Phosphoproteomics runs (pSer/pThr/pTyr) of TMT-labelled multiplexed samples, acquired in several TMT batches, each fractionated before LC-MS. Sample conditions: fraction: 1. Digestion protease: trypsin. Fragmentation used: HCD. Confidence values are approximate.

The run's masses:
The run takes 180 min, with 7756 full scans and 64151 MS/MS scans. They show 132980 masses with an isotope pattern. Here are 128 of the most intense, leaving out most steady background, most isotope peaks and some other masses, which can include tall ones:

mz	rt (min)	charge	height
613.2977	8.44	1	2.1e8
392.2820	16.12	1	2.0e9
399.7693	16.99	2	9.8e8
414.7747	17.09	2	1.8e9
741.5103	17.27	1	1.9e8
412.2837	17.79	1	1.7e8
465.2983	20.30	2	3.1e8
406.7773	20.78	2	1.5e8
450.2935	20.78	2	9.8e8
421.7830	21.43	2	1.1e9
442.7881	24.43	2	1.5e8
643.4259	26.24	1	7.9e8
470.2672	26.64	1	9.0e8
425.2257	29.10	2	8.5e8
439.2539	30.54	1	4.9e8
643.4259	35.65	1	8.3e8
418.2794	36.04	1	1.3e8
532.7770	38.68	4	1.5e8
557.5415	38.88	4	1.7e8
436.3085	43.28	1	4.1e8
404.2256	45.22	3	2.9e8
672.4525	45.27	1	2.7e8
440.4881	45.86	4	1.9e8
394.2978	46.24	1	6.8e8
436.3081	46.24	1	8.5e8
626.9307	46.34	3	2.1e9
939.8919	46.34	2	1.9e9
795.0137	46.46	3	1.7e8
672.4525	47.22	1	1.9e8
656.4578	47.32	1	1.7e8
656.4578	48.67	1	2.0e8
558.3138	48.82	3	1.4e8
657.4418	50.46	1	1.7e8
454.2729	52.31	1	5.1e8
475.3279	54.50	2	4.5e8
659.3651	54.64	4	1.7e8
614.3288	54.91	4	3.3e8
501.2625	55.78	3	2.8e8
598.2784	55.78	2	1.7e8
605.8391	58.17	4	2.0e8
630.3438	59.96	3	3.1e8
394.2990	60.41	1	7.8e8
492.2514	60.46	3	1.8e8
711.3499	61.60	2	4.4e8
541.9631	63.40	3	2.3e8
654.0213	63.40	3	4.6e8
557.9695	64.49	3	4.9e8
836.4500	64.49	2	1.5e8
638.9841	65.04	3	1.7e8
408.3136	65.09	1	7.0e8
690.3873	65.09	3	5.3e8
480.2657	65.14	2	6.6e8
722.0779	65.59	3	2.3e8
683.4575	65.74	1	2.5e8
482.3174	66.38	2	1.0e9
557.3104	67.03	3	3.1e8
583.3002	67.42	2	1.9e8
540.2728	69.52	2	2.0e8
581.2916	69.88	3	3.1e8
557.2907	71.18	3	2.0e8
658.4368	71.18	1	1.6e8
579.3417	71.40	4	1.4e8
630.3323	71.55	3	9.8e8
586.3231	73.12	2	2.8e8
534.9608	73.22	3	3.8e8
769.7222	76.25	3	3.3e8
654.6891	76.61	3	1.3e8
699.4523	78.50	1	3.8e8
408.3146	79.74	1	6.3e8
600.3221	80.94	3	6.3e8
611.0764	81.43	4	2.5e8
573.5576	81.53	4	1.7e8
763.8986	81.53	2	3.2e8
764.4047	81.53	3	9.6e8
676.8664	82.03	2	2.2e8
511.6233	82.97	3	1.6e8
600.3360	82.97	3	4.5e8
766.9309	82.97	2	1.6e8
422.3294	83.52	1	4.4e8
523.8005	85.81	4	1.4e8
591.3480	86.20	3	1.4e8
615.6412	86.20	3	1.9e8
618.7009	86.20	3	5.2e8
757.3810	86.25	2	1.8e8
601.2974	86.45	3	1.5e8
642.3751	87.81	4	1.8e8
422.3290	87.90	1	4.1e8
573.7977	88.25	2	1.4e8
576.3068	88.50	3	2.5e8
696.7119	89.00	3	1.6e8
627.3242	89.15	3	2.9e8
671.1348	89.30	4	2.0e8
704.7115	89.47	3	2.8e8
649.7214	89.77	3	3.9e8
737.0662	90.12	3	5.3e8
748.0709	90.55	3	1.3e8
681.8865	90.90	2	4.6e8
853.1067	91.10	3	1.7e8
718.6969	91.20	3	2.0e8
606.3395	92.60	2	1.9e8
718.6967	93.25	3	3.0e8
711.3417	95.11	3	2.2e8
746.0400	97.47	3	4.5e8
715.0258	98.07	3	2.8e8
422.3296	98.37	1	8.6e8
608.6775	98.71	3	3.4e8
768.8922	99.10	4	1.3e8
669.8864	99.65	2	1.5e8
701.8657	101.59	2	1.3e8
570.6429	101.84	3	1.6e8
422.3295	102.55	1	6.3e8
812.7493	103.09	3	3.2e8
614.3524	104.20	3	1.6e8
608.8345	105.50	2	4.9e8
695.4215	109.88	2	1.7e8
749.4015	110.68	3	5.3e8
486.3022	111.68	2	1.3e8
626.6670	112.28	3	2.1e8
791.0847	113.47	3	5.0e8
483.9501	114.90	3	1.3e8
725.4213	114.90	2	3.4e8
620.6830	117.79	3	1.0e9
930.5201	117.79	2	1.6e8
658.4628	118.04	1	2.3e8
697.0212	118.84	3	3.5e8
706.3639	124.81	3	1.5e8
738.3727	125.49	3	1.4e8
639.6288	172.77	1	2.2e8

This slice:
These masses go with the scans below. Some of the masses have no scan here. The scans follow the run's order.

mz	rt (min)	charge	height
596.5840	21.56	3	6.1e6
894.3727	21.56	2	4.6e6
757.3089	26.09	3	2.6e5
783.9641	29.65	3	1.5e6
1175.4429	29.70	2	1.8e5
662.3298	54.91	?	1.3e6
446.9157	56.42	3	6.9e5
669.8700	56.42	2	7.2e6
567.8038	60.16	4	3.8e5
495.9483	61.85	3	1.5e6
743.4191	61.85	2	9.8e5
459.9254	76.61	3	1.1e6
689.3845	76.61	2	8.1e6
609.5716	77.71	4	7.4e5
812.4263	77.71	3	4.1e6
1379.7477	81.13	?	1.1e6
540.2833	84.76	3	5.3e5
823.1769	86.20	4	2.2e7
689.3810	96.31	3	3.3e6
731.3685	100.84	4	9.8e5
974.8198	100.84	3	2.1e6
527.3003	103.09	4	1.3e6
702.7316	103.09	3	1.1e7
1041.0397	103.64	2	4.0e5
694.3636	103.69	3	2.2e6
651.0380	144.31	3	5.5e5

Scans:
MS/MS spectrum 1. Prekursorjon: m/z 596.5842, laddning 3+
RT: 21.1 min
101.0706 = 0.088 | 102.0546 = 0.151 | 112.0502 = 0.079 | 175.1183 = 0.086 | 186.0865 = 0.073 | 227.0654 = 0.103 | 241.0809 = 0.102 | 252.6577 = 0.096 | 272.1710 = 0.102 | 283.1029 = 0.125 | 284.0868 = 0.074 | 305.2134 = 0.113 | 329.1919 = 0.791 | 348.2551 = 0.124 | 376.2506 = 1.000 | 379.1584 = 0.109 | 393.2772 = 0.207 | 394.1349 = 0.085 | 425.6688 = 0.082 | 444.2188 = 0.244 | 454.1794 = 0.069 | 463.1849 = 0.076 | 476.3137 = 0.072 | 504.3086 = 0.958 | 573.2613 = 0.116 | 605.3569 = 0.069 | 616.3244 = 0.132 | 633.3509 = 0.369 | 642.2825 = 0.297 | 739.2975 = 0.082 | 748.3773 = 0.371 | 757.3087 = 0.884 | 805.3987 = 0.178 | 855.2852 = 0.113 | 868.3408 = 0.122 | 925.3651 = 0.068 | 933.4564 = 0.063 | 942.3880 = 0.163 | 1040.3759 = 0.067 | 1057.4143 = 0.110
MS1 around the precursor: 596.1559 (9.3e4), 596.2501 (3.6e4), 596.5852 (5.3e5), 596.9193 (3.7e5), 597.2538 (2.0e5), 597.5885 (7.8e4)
Ions assigned:
175.12	y1
272.17	y2
329.19	y3
444.22	y4
573.26	y5
855.29	y7
376.25	b1
504.31	b2
633.35	b3
748.38	b4
805.40	b5
933.46	b6
642.28	y6-H3PO4
757.31	y7-H3PO4
379.16	y7-H3PO4++
942.39	y9-H3PO4
1057.41	y10-H3PO4
616.32	b3-NH3
348.26	a1
476.31	a2
605.36	a3
186.09	GQ internal
101.07	imm(Q)
102.05	imm(E)
305.21	cleaved tag
Peptide call: [+304.2071]-AQEDGQDS[+79.9663]EDGPR [0.99]

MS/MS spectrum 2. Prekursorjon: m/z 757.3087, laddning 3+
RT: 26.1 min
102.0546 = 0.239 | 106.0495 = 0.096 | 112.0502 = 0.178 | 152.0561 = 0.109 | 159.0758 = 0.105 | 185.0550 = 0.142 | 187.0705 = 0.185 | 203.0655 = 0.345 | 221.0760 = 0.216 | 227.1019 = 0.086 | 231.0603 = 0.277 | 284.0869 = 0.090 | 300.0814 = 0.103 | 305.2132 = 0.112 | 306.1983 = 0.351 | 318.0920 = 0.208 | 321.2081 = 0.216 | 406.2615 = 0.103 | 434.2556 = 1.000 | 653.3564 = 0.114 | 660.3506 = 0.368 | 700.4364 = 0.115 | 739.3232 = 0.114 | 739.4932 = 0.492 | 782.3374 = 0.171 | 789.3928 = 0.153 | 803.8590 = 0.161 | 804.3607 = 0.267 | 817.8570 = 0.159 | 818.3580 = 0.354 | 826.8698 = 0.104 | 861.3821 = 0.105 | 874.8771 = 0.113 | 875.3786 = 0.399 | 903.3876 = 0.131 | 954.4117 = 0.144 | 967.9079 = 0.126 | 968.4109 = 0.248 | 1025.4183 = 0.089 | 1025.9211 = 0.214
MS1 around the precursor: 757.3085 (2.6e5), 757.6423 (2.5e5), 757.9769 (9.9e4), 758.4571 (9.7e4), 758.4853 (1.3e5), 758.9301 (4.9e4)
Ions assigned:
106.05	y1
221.08	y2
434.26	b1
660.35	b3
789.39	b4
782.34	b11++
817.86	b12++
874.88	b13++
903.39	b14++
967.91	b15++
1025.42	b16++
203.07	y2-H2O
318.09	y3-H2O
406.26	a1
102.05	imm(E)
305.21	cleaved tag
968.41	b15++ 13C
1025.92	b16++ 13C
Peptide call: [+304.2071]-EPEEGEDDRDSANGEDDS [0.99]

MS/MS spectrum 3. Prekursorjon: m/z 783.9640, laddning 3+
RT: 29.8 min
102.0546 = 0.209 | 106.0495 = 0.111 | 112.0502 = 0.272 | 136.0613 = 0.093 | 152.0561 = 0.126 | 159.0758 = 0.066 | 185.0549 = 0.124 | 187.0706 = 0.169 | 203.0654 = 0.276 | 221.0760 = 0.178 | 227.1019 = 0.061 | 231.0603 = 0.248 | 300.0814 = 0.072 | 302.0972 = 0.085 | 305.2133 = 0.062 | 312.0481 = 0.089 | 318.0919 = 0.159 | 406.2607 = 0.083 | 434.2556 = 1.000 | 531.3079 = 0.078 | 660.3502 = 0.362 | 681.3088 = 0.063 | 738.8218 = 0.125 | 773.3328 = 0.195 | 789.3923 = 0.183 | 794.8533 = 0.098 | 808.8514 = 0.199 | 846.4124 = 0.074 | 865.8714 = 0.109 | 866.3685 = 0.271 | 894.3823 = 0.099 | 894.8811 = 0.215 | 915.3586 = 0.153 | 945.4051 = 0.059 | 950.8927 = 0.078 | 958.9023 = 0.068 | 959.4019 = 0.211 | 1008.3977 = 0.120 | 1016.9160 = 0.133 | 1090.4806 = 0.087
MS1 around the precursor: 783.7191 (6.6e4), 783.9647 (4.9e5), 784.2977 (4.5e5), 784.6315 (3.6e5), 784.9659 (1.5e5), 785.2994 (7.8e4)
Compared with scan 2, this peptide measures about 79.97 Da heavier. Shared peaks include that scan's b1, b3, b4, y1 and y2.
Ions assigned:
106.05	y1
221.08	y2
434.26	b1
531.31	b2
660.35	b3
789.39	b4
846.41	b5
1090.48	b7
681.31	b9++
738.82	b10++
203.07	y2-H2O
318.09	y3-H2O
773.33	b11-H3PO4++
808.85	b12-H3PO4++
865.87	b13-H3PO4++
894.38	b14-H3PO4++
958.90	b15-H3PO4++
406.26	a1
159.08	EG-CO internal
187.07	EG internal
227.10	PE internal
231.06	DD internal
302.10	GED internal
102.05	imm(E)
305.21	cleaved tag
Peptide call: [+304.2071]-EPEEGEDDRDS[+79.9663]ANGEDDS [0.98]

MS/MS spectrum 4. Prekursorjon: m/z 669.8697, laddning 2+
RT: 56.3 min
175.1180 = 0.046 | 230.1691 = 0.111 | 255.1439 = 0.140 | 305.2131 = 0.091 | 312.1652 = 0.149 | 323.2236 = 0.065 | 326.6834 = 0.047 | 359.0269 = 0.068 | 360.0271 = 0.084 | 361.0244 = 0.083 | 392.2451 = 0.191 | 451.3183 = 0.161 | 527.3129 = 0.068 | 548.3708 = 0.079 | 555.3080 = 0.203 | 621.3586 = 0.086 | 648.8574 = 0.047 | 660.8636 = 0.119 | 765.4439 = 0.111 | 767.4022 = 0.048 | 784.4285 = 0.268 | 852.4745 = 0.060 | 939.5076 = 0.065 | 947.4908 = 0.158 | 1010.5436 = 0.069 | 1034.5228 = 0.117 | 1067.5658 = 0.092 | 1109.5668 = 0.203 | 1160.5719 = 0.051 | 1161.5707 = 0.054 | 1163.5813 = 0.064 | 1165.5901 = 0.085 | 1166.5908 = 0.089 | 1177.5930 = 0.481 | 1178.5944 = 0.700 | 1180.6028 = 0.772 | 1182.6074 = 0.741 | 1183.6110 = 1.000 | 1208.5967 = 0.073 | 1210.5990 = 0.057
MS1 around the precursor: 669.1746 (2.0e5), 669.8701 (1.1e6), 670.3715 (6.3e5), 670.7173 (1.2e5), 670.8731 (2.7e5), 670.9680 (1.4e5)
Ions assigned:
175.12	y1
784.43	y8
947.49	y9
392.25	b1
555.31	b2
765.44	b4
852.47	b5
939.51	b6
1010.54	b7
1067.57	b8
255.14	y2-NH3
312.17	y3-NH3
767.40	y8-NH3
527.31	a2
660.86	precursor-H2O++
305.21	cleaved tag
Peptide call: [+304.2071]-SYPISSAGPR [0.99]

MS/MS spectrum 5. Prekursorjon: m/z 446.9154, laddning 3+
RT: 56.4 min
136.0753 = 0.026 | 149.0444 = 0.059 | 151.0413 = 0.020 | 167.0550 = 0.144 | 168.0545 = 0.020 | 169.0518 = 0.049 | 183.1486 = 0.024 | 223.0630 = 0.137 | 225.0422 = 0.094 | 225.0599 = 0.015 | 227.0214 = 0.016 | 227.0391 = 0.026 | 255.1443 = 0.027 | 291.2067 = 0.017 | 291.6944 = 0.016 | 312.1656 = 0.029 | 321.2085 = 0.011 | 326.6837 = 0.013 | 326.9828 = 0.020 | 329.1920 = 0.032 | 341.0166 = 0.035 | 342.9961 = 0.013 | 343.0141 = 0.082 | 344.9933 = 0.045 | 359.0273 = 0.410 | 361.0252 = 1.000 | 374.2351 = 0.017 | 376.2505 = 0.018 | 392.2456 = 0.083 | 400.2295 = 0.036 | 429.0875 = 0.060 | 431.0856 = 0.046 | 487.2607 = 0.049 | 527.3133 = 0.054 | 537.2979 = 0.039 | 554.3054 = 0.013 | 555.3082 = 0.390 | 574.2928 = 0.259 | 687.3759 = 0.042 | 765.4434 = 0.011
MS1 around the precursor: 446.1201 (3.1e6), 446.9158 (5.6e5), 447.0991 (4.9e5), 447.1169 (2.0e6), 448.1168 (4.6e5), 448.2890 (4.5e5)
The same neutral mass as scan 4, in a different charge state and at about the same time. The peaks in common include that scan's b1, b2 and b4.
Ions assigned:
329.19	y3
400.23	y4
487.26	y5
574.29	y6
687.38	y7
392.25	b1
555.31	b2
765.44	b4
255.14	y2-NH3
312.17	y3-NH3
537.30	b2-H2O
527.31	a2
136.08	imm(Y)
Peptide call: [+304.2071]-SYPISSAGPR [0.99]

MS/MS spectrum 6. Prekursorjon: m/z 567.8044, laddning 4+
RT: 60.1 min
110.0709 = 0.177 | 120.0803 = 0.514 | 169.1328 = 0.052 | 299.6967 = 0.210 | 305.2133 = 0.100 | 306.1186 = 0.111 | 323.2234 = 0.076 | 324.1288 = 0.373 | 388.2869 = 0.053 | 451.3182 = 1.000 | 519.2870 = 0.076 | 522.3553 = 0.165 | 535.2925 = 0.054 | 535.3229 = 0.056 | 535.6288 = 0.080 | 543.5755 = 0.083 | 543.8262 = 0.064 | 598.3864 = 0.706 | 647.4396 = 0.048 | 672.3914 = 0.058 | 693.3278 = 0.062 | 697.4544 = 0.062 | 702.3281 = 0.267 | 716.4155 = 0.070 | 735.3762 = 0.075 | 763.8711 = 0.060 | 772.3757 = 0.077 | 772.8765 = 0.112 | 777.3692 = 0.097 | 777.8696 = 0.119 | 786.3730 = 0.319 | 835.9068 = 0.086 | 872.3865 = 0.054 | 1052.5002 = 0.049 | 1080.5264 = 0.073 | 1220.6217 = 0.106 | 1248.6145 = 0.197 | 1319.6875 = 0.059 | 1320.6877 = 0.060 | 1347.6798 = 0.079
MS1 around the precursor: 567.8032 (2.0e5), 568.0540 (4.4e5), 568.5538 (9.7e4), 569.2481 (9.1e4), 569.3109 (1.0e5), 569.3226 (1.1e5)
Ions assigned:
451.32	y1
598.39	y2
299.70	y2++
697.45	y3
716.42	y10++
324.13	b3
702.33	b13++
786.37	b15++
835.91	b16++
306.12	b3-H2O
693.33	b13-H2O++
777.37	b15-H2O++
110.07	imm(H)
120.08	imm(F)
305.21	cleaved tag
777.87	b15-H2O++ 13C
Peptide call: EGHPVTSEPSRPEPAVFK[+304.2071] [0.90]

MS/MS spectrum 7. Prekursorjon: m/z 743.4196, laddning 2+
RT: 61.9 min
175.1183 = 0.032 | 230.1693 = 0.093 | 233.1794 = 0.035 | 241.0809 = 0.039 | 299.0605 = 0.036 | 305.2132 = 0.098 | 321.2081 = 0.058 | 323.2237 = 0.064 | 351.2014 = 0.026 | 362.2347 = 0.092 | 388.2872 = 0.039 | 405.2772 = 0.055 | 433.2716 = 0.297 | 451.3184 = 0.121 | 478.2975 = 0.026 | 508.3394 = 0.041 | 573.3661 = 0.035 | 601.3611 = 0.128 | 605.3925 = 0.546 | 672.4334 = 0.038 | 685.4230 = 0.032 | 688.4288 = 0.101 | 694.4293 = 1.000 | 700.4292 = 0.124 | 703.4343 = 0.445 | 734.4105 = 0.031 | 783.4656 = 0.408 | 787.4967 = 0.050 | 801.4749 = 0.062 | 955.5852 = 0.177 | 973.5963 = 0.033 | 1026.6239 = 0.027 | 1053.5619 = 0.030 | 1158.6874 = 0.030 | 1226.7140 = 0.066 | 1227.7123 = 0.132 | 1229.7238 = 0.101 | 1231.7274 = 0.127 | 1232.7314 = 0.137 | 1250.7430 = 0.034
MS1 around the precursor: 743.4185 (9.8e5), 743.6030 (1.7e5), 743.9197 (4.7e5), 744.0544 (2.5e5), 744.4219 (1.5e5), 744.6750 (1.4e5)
Ions assigned:
451.32	y1
508.34	y2
605.39	y3
1053.56	y7
362.23	b1
433.27	b2
601.36	b4
700.43	b5
688.43	y4-H3PO4
787.50	y5-H3PO4
955.59	y7-H3PO4
478.30	y7-H3PO4++
1026.62	y8-H3PO4
783.47	b6-H3PO4
405.28	a2
573.37	a4
672.43	a5
694.43	precursor-H3PO4++
734.41	precursor-H2O++
305.21	cleaved tag
Peptide call: [+304.2071]-GAPAVT[+79.9663]PGK[+304.2071] [0.99]

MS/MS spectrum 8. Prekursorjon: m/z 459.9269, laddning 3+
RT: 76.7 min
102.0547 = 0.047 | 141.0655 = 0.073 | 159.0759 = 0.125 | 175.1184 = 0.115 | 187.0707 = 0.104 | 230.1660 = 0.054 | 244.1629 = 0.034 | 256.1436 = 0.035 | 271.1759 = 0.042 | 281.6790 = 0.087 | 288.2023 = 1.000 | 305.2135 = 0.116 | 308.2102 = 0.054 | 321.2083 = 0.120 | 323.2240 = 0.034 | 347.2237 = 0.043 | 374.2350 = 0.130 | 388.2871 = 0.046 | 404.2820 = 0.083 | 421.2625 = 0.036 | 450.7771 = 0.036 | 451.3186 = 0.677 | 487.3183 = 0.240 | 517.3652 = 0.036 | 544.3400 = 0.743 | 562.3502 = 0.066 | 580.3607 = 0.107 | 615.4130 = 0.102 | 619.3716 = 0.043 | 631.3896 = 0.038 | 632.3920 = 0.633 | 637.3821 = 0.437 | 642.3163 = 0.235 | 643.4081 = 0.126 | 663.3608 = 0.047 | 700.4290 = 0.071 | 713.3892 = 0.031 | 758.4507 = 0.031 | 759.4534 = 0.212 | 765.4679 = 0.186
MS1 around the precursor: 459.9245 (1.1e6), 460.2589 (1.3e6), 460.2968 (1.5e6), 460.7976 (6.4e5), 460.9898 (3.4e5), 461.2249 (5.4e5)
Ions assigned:
451.32	y1
580.36	y2
637.38	y3
642.32	b3
562.35	y2-H2O
281.68	y2-H2O++
619.37	y3-H2O
487.32	b2-H3PO4
544.34	b3-H3PO4
643.41	b4-H3PO4
700.43	b5-H3PO4
159.08	GE-CO internal
187.07	GE internal
102.05	imm(E)
305.21	cleaved tag
Peptide call: [+304.2071]-S[+79.9663]LGVGEK[+304.2071] [0.99]

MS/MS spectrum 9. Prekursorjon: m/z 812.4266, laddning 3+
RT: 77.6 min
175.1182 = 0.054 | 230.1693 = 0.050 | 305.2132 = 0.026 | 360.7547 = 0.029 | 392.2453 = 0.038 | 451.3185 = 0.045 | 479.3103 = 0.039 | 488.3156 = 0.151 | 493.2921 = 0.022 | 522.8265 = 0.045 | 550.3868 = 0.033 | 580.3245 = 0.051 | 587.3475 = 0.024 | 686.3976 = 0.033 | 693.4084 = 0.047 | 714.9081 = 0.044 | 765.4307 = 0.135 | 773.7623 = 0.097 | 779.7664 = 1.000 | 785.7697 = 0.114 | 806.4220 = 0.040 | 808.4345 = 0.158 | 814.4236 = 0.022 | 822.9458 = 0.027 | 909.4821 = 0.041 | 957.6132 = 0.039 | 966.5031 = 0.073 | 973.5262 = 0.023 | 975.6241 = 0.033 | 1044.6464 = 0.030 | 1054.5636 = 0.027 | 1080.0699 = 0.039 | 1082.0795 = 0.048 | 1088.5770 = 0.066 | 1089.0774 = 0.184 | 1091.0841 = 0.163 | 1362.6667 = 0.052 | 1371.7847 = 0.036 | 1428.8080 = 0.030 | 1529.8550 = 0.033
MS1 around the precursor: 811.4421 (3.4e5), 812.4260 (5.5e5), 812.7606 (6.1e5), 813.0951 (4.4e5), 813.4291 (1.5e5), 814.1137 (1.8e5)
Ions assigned:
175.12	y1
360.75	y3++
975.62	y6
488.32	y6++
814.42	y12++
392.25	b1
493.29	b2
580.32	b3
693.41	b4
808.43	b5
909.48	b6
966.50	b7
957.61	y6-H2O
479.31	y6-H2O++
1044.65	y7-H3PO4
522.83	y7-H3PO4++
587.35	y8-H3PO4++
1371.78	y10-H3PO4
686.40	y10-H3PO4++
1428.81	y11-H3PO4
714.91	y11-H3PO4++
1529.86	y12-H3PO4
765.43	y12-H3PO4++
822.95	y13-H3PO4++
973.53	y16-H3PO4++
1362.67	b11-H3PO4
779.77	precursor-H3PO4+++
806.42	precursor-H2O+++
305.21	cleaved tag
Peptide call: [+304.2071]-STSIDTGPTES[+79.9663]PASLK[+304.2071]R [0.98]

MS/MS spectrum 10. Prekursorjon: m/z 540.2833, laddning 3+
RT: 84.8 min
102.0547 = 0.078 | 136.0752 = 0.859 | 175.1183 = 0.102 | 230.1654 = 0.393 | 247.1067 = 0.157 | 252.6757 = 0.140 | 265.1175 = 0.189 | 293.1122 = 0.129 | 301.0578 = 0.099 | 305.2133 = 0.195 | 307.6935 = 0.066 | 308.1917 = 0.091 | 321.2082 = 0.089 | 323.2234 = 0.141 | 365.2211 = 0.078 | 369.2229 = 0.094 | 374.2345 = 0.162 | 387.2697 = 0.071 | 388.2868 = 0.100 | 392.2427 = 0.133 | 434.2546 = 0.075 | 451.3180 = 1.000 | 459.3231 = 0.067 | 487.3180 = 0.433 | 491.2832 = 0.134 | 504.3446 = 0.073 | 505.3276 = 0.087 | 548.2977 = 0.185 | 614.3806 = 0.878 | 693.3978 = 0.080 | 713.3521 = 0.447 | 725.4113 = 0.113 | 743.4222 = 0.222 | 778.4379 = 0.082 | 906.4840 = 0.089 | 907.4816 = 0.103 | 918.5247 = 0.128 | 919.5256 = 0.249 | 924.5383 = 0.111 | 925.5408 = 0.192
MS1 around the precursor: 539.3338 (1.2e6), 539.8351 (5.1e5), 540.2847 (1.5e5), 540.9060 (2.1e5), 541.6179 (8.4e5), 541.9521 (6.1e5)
Ions assigned:
451.32	y1
614.38	y2
307.69	y2++
743.42	y3
906.48	y4
713.35	b3
725.41	y3-H2O
487.32	b2-H3PO4
778.44	b4-H3PO4
907.48	b5-H3PO4
265.12	YE-CO internal
293.11	YE internal
102.05	imm(E)
136.08	imm(Y)
305.21	cleaved tag
Peptide call: [+304.2071]-S[+79.9663]LQYEYK[+304.2071] [0.99]

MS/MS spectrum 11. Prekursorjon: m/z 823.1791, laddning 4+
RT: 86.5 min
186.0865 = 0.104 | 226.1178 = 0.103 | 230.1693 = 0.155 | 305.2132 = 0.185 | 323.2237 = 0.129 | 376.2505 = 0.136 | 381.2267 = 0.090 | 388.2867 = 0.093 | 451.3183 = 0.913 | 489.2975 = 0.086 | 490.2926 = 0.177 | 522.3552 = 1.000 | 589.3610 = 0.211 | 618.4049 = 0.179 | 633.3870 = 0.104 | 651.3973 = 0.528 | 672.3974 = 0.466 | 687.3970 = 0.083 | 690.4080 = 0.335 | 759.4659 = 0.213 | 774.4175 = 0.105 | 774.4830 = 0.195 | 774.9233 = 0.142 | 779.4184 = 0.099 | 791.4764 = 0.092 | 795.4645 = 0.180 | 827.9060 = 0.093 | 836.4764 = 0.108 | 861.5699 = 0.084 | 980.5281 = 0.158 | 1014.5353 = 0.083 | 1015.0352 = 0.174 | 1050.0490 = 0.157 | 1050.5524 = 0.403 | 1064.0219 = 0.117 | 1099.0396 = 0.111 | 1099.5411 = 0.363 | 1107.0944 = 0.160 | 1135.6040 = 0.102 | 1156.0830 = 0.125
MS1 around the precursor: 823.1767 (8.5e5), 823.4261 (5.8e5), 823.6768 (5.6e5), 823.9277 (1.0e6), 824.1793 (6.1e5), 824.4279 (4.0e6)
Ions assigned:
451.32	y1
522.36	y2
651.40	y3
836.48	y5
980.53	y7
376.25	b1
490.29	b2
589.36	b3
690.41	b4
827.91	b12++
1099.04	b18++
633.39	y3-H2O
381.23	y4-H2O++
672.40	b4-H2O
1014.54	b17-H3PO4++
1050.05	b18-H3PO4++
186.09	GQ internal
226.12	PQ internal
305.21	cleaved tag
1015.04	b17-H3PO4++ 13C
Peptide call: [+304.2071]-ANVTPQS[+79.9663]SSELRPTTTAALGSGQEAK[+304.2071] [0.30]; else [+304.2071]-ANVTPQSS[+79.9663]SELRPTTTAALGSGQEAK[+304.2071] [0.25]; else [+304.2071]-ANVTPQSSS[+79.9663]ELRPTTTAALGSGQEAK[+304.2071] [0.20]; else [+304.2071]-ANVT[+79.9663]PQSSSELRPTTTAALGSGQEAK[+304.2071] [0.05]

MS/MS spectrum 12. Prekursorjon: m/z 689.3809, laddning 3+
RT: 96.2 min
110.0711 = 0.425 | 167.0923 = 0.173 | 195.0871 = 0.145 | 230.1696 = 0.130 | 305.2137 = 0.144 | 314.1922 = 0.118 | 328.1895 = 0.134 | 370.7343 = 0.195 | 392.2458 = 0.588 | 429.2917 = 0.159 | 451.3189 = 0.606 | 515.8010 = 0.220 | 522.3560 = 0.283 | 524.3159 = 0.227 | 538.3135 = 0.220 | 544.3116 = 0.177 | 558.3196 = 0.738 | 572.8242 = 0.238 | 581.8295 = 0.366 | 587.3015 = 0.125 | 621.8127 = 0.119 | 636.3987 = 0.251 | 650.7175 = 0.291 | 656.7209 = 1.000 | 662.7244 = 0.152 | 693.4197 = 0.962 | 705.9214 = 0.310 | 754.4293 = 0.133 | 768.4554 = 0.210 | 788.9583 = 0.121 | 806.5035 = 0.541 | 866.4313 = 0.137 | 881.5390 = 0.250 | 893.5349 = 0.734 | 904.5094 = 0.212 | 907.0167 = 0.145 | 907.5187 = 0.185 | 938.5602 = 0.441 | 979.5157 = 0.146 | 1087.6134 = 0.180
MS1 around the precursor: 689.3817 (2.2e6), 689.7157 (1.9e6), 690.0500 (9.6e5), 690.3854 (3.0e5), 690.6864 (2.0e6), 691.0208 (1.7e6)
Ions assigned:
451.32	y1
522.36	y2
636.40	y3
693.42	y4
806.50	y5
893.53	y6
515.80	y7++
1087.61	y8
544.31	y8++
705.92	y11++
392.25	b1
866.43	b5
979.52	b6
587.30	b8++
788.96	y13-H3PO4++
558.32	b3-H3PO4
768.46	b5-H3PO4
881.54	b6-H3PO4
938.56	b7-H3PO4
538.31	b8-H3PO4++
581.83	b9-H3PO4++
621.81	b9-H2O++
656.72	precursor-H3PO4+++
167.09	GH-CO internal
195.09	GH internal
110.07	imm(H)
305.21	cleaved tag
Peptide call: [+304.2071]-SPS[+79.9663]PLLGHSLGNAK[+304.2071] [0.99]

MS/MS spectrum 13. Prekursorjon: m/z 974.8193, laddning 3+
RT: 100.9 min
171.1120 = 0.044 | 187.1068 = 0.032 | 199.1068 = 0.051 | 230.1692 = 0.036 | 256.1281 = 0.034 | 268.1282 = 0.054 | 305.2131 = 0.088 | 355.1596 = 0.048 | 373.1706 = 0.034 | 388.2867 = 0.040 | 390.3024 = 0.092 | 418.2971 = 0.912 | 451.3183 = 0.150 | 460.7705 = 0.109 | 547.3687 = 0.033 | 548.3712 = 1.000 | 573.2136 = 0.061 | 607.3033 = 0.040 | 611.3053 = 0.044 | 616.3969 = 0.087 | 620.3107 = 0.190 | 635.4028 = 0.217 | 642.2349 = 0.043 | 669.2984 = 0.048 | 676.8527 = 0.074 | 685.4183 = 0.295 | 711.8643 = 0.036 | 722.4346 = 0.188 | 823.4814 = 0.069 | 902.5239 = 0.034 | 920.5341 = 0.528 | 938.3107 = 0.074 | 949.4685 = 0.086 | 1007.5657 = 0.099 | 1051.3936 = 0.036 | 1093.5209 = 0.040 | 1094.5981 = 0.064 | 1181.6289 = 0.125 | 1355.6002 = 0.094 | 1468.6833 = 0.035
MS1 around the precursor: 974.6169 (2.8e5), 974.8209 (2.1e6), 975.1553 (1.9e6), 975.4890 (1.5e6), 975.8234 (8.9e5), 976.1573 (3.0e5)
Ions assigned:
451.32	y1
548.37	y2
635.40	y3
722.43	y4
823.48	y5
920.53	y6
460.77	y6++
1007.57	y7
1094.60	y8
1181.63	y9
418.30	b1
616.40	b3
1355.60	b10
1468.68	b11
902.52	y6-H2O
685.42	b4-H3PO4
949.47	b6-H2O
1093.52	b8-H2O
390.30	a1
171.11	PT-CO internal
187.11	SV internal
199.11	PT internal
373.17	SSPT internal
573.21	PSGSED internal
305.21	cleaved tag
Peptide call: [+304.2071]-LPTS[+79.9663]PSGSEDLSSVSSSPTSSPK[+304.2071] [0.95]

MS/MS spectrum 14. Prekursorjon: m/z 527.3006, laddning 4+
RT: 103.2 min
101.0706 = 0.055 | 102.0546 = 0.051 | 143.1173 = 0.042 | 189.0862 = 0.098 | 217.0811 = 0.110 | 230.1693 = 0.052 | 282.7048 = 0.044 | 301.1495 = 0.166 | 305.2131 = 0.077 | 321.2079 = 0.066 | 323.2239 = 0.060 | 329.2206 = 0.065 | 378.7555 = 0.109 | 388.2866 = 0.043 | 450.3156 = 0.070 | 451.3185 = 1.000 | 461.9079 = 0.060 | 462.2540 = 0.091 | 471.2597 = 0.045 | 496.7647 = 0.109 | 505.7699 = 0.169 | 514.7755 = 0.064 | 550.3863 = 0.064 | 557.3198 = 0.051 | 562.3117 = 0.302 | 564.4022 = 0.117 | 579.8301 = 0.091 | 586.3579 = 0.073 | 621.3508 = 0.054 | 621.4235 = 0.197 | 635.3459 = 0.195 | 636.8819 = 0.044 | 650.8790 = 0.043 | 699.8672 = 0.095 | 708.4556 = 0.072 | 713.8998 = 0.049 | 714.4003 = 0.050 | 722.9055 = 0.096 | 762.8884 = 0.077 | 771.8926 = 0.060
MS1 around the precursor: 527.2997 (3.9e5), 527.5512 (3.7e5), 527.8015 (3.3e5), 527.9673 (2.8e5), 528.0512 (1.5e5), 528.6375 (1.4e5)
Ions assigned:
451.32	y1
564.40	y2
282.70	y2++
621.42	y3
708.46	y4
471.26	b5++
514.78	b6++
635.35	b8++
699.87	b9++
771.89	b11++
329.22	b3-H3PO4++
378.76	b4-H3PO4++
462.25	b5-H2O++
505.77	b6-H2O++
562.31	b7-H2O++
586.36	b8-H3PO4++
650.88	b9-H3PO4++
722.91	b11-H3PO4++
762.89	b11-H2O++
189.09	ES-CO internal
217.08	ES internal
101.07	imm(Q)
102.05	imm(E)
305.21	cleaved tag
Peptide call: [+304.2071]-RLT[+79.9663]VSSLQESGLK[+304.2071] [0.95]

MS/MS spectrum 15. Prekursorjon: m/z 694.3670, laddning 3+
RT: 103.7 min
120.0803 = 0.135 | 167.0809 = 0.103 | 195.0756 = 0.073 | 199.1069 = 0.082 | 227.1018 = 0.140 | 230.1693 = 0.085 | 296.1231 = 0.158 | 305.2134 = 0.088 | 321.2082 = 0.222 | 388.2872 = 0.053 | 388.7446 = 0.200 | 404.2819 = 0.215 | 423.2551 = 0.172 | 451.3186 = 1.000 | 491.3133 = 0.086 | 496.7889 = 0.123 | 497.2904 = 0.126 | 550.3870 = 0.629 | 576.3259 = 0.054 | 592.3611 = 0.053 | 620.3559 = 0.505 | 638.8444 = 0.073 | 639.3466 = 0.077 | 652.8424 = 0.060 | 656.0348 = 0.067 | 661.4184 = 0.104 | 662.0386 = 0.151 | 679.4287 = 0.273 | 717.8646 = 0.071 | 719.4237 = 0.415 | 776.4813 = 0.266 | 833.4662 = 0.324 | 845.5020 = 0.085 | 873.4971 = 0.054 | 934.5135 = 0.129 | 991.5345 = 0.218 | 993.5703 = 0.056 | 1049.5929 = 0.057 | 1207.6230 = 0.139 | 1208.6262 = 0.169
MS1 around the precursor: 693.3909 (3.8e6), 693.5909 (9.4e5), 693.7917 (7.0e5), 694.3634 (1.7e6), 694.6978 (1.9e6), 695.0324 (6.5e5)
Ions assigned:
451.32	y1
550.39	y2
679.43	y3
776.48	y4
388.74	y4++
404.28	b1
491.31	b2
620.36	b3
719.42	b4
833.47	b5
934.51	b6
991.53	b7
661.42	y3-H2O
845.50	y5-H3PO4
423.26	y5-H3PO4++
496.79	y6-H3PO4++
1049.59	y7-H3PO4
1207.62	b9-H3PO4
592.36	a3
199.11	PE-CO internal
227.10	PE internal
120.08	imm(F)
305.21	cleaved tag
497.29	y6-H3PO4++ 13C
1208.63	b9-H3PO4 13C
Peptide call: [+304.2071]-VSEVNTGFS[+79.9663]PEVK[+304.2071] [0.99]

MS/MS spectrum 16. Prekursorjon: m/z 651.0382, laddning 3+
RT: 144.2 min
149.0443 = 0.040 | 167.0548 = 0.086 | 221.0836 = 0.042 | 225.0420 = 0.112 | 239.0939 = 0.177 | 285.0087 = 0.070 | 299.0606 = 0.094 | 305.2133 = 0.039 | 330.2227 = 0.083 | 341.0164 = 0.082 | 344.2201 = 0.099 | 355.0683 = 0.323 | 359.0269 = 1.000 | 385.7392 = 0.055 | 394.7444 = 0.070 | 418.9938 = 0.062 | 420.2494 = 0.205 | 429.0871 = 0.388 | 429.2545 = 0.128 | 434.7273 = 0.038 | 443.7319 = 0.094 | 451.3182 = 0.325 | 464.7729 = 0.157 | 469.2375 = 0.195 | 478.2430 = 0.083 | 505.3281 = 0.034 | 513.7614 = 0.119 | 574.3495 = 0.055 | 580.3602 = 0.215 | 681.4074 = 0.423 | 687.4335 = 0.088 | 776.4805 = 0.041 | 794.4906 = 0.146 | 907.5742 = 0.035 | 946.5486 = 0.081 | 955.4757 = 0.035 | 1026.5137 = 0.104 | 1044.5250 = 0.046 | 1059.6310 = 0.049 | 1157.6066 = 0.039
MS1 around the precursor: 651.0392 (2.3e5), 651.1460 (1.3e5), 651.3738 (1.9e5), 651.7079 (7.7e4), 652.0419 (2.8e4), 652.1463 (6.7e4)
Ions assigned:
451.32	y1
580.36	y2
681.41	y3
794.49	y4
907.57	y5
505.33	b2
1044.53	b7
1157.61	b8
776.48	y4-H2O
574.35	b3-H3PO4
687.43	b4-H3PO4
955.48	b6-H2O
946.55	b7-H3PO4
1026.51	b7-H2O
1059.63	b8-H3PO4
305.21	cleaved tag
Peptide call: [+304.2071]-SIS[+79.9663]LTSALLTEK[+304.2071] [0.65]; else [+304.2071]-SIS[+79.9663]ITSALLTEK[+304.2071] [0.30]

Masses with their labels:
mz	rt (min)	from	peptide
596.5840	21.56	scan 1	[+304.2071]-AQEDGQDS[+79.9663]EDGPR
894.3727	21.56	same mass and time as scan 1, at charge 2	[+304.2071]-AQEDGQDS[+79.9663]EDGPR
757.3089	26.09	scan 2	[+304.2071]-EPEEGEDDRDSANGEDDS
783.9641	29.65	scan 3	[+304.2071]-EPEEGEDDRDS[+79.9663]ANGEDDS
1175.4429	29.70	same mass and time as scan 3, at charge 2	[+304.2071]-EPEEGEDDRDS[+79.9663]ANGEDDS
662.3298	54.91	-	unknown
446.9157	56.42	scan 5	[+304.2071]-SYPISSAGPR
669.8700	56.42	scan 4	[+304.2071]-SYPISSAGPR
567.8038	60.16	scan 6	EGHPVTSEPSRPEPAVFK[+304.2071]
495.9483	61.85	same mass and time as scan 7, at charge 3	[+304.2071]-GAPAVT[+79.9663]PGK[+304.2071]
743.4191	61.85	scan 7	[+304.2071]-GAPAVT[+79.9663]PGK[+304.2071]
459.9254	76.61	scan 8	[+304.2071]-S[+79.9663]LGVGEK[+304.2071]
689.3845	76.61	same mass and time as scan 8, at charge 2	[+304.2071]-S[+79.9663]LGVGEK[+304.2071]
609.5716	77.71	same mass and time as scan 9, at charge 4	[+304.2071]-STSIDTGPTES[+79.9663]PASLK[+304.2071]R
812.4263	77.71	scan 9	[+304.2071]-STSIDTGPTES[+79.9663]PASLK[+304.2071]R
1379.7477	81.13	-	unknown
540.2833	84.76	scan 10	[+304.2071]-S[+79.9663]LQYEYK[+304.2071]
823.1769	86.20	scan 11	[+304.2071]-ANVTPQS[+79.9663]SSELRPTTTAALGSGQEAK[+304.2071] (site uncertain)
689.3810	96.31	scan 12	[+304.2071]-SPS[+79.9663]PLLGHSLGNAK[+304.2071]
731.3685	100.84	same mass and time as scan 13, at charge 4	[+304.2071]-LPTS[+79.9663]PSGSEDLSSVSSSPTSSPK[+304.2071]
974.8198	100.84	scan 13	[+304.2071]-LPTS[+79.9663]PSGSEDLSSVSSSPTSSPK[+304.2071]
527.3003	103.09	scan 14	[+304.2071]-RLT[+79.9663]VSSLQESGLK[+304.2071]
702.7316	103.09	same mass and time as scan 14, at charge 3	[+304.2071]-RLT[+79.9663]VSSLQESGLK[+304.2071]
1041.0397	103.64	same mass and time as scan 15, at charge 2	[+304.2071]-VSEVNTGFS[+79.9663]PEVK[+304.2071]
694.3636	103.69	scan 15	[+304.2071]-VSEVNTGFS[+79.9663]PEVK[+304.2071]
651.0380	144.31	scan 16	[+304.2071]-SIS[+79.9663]LTSALLTEK[+304.2071] (I or L uncertain)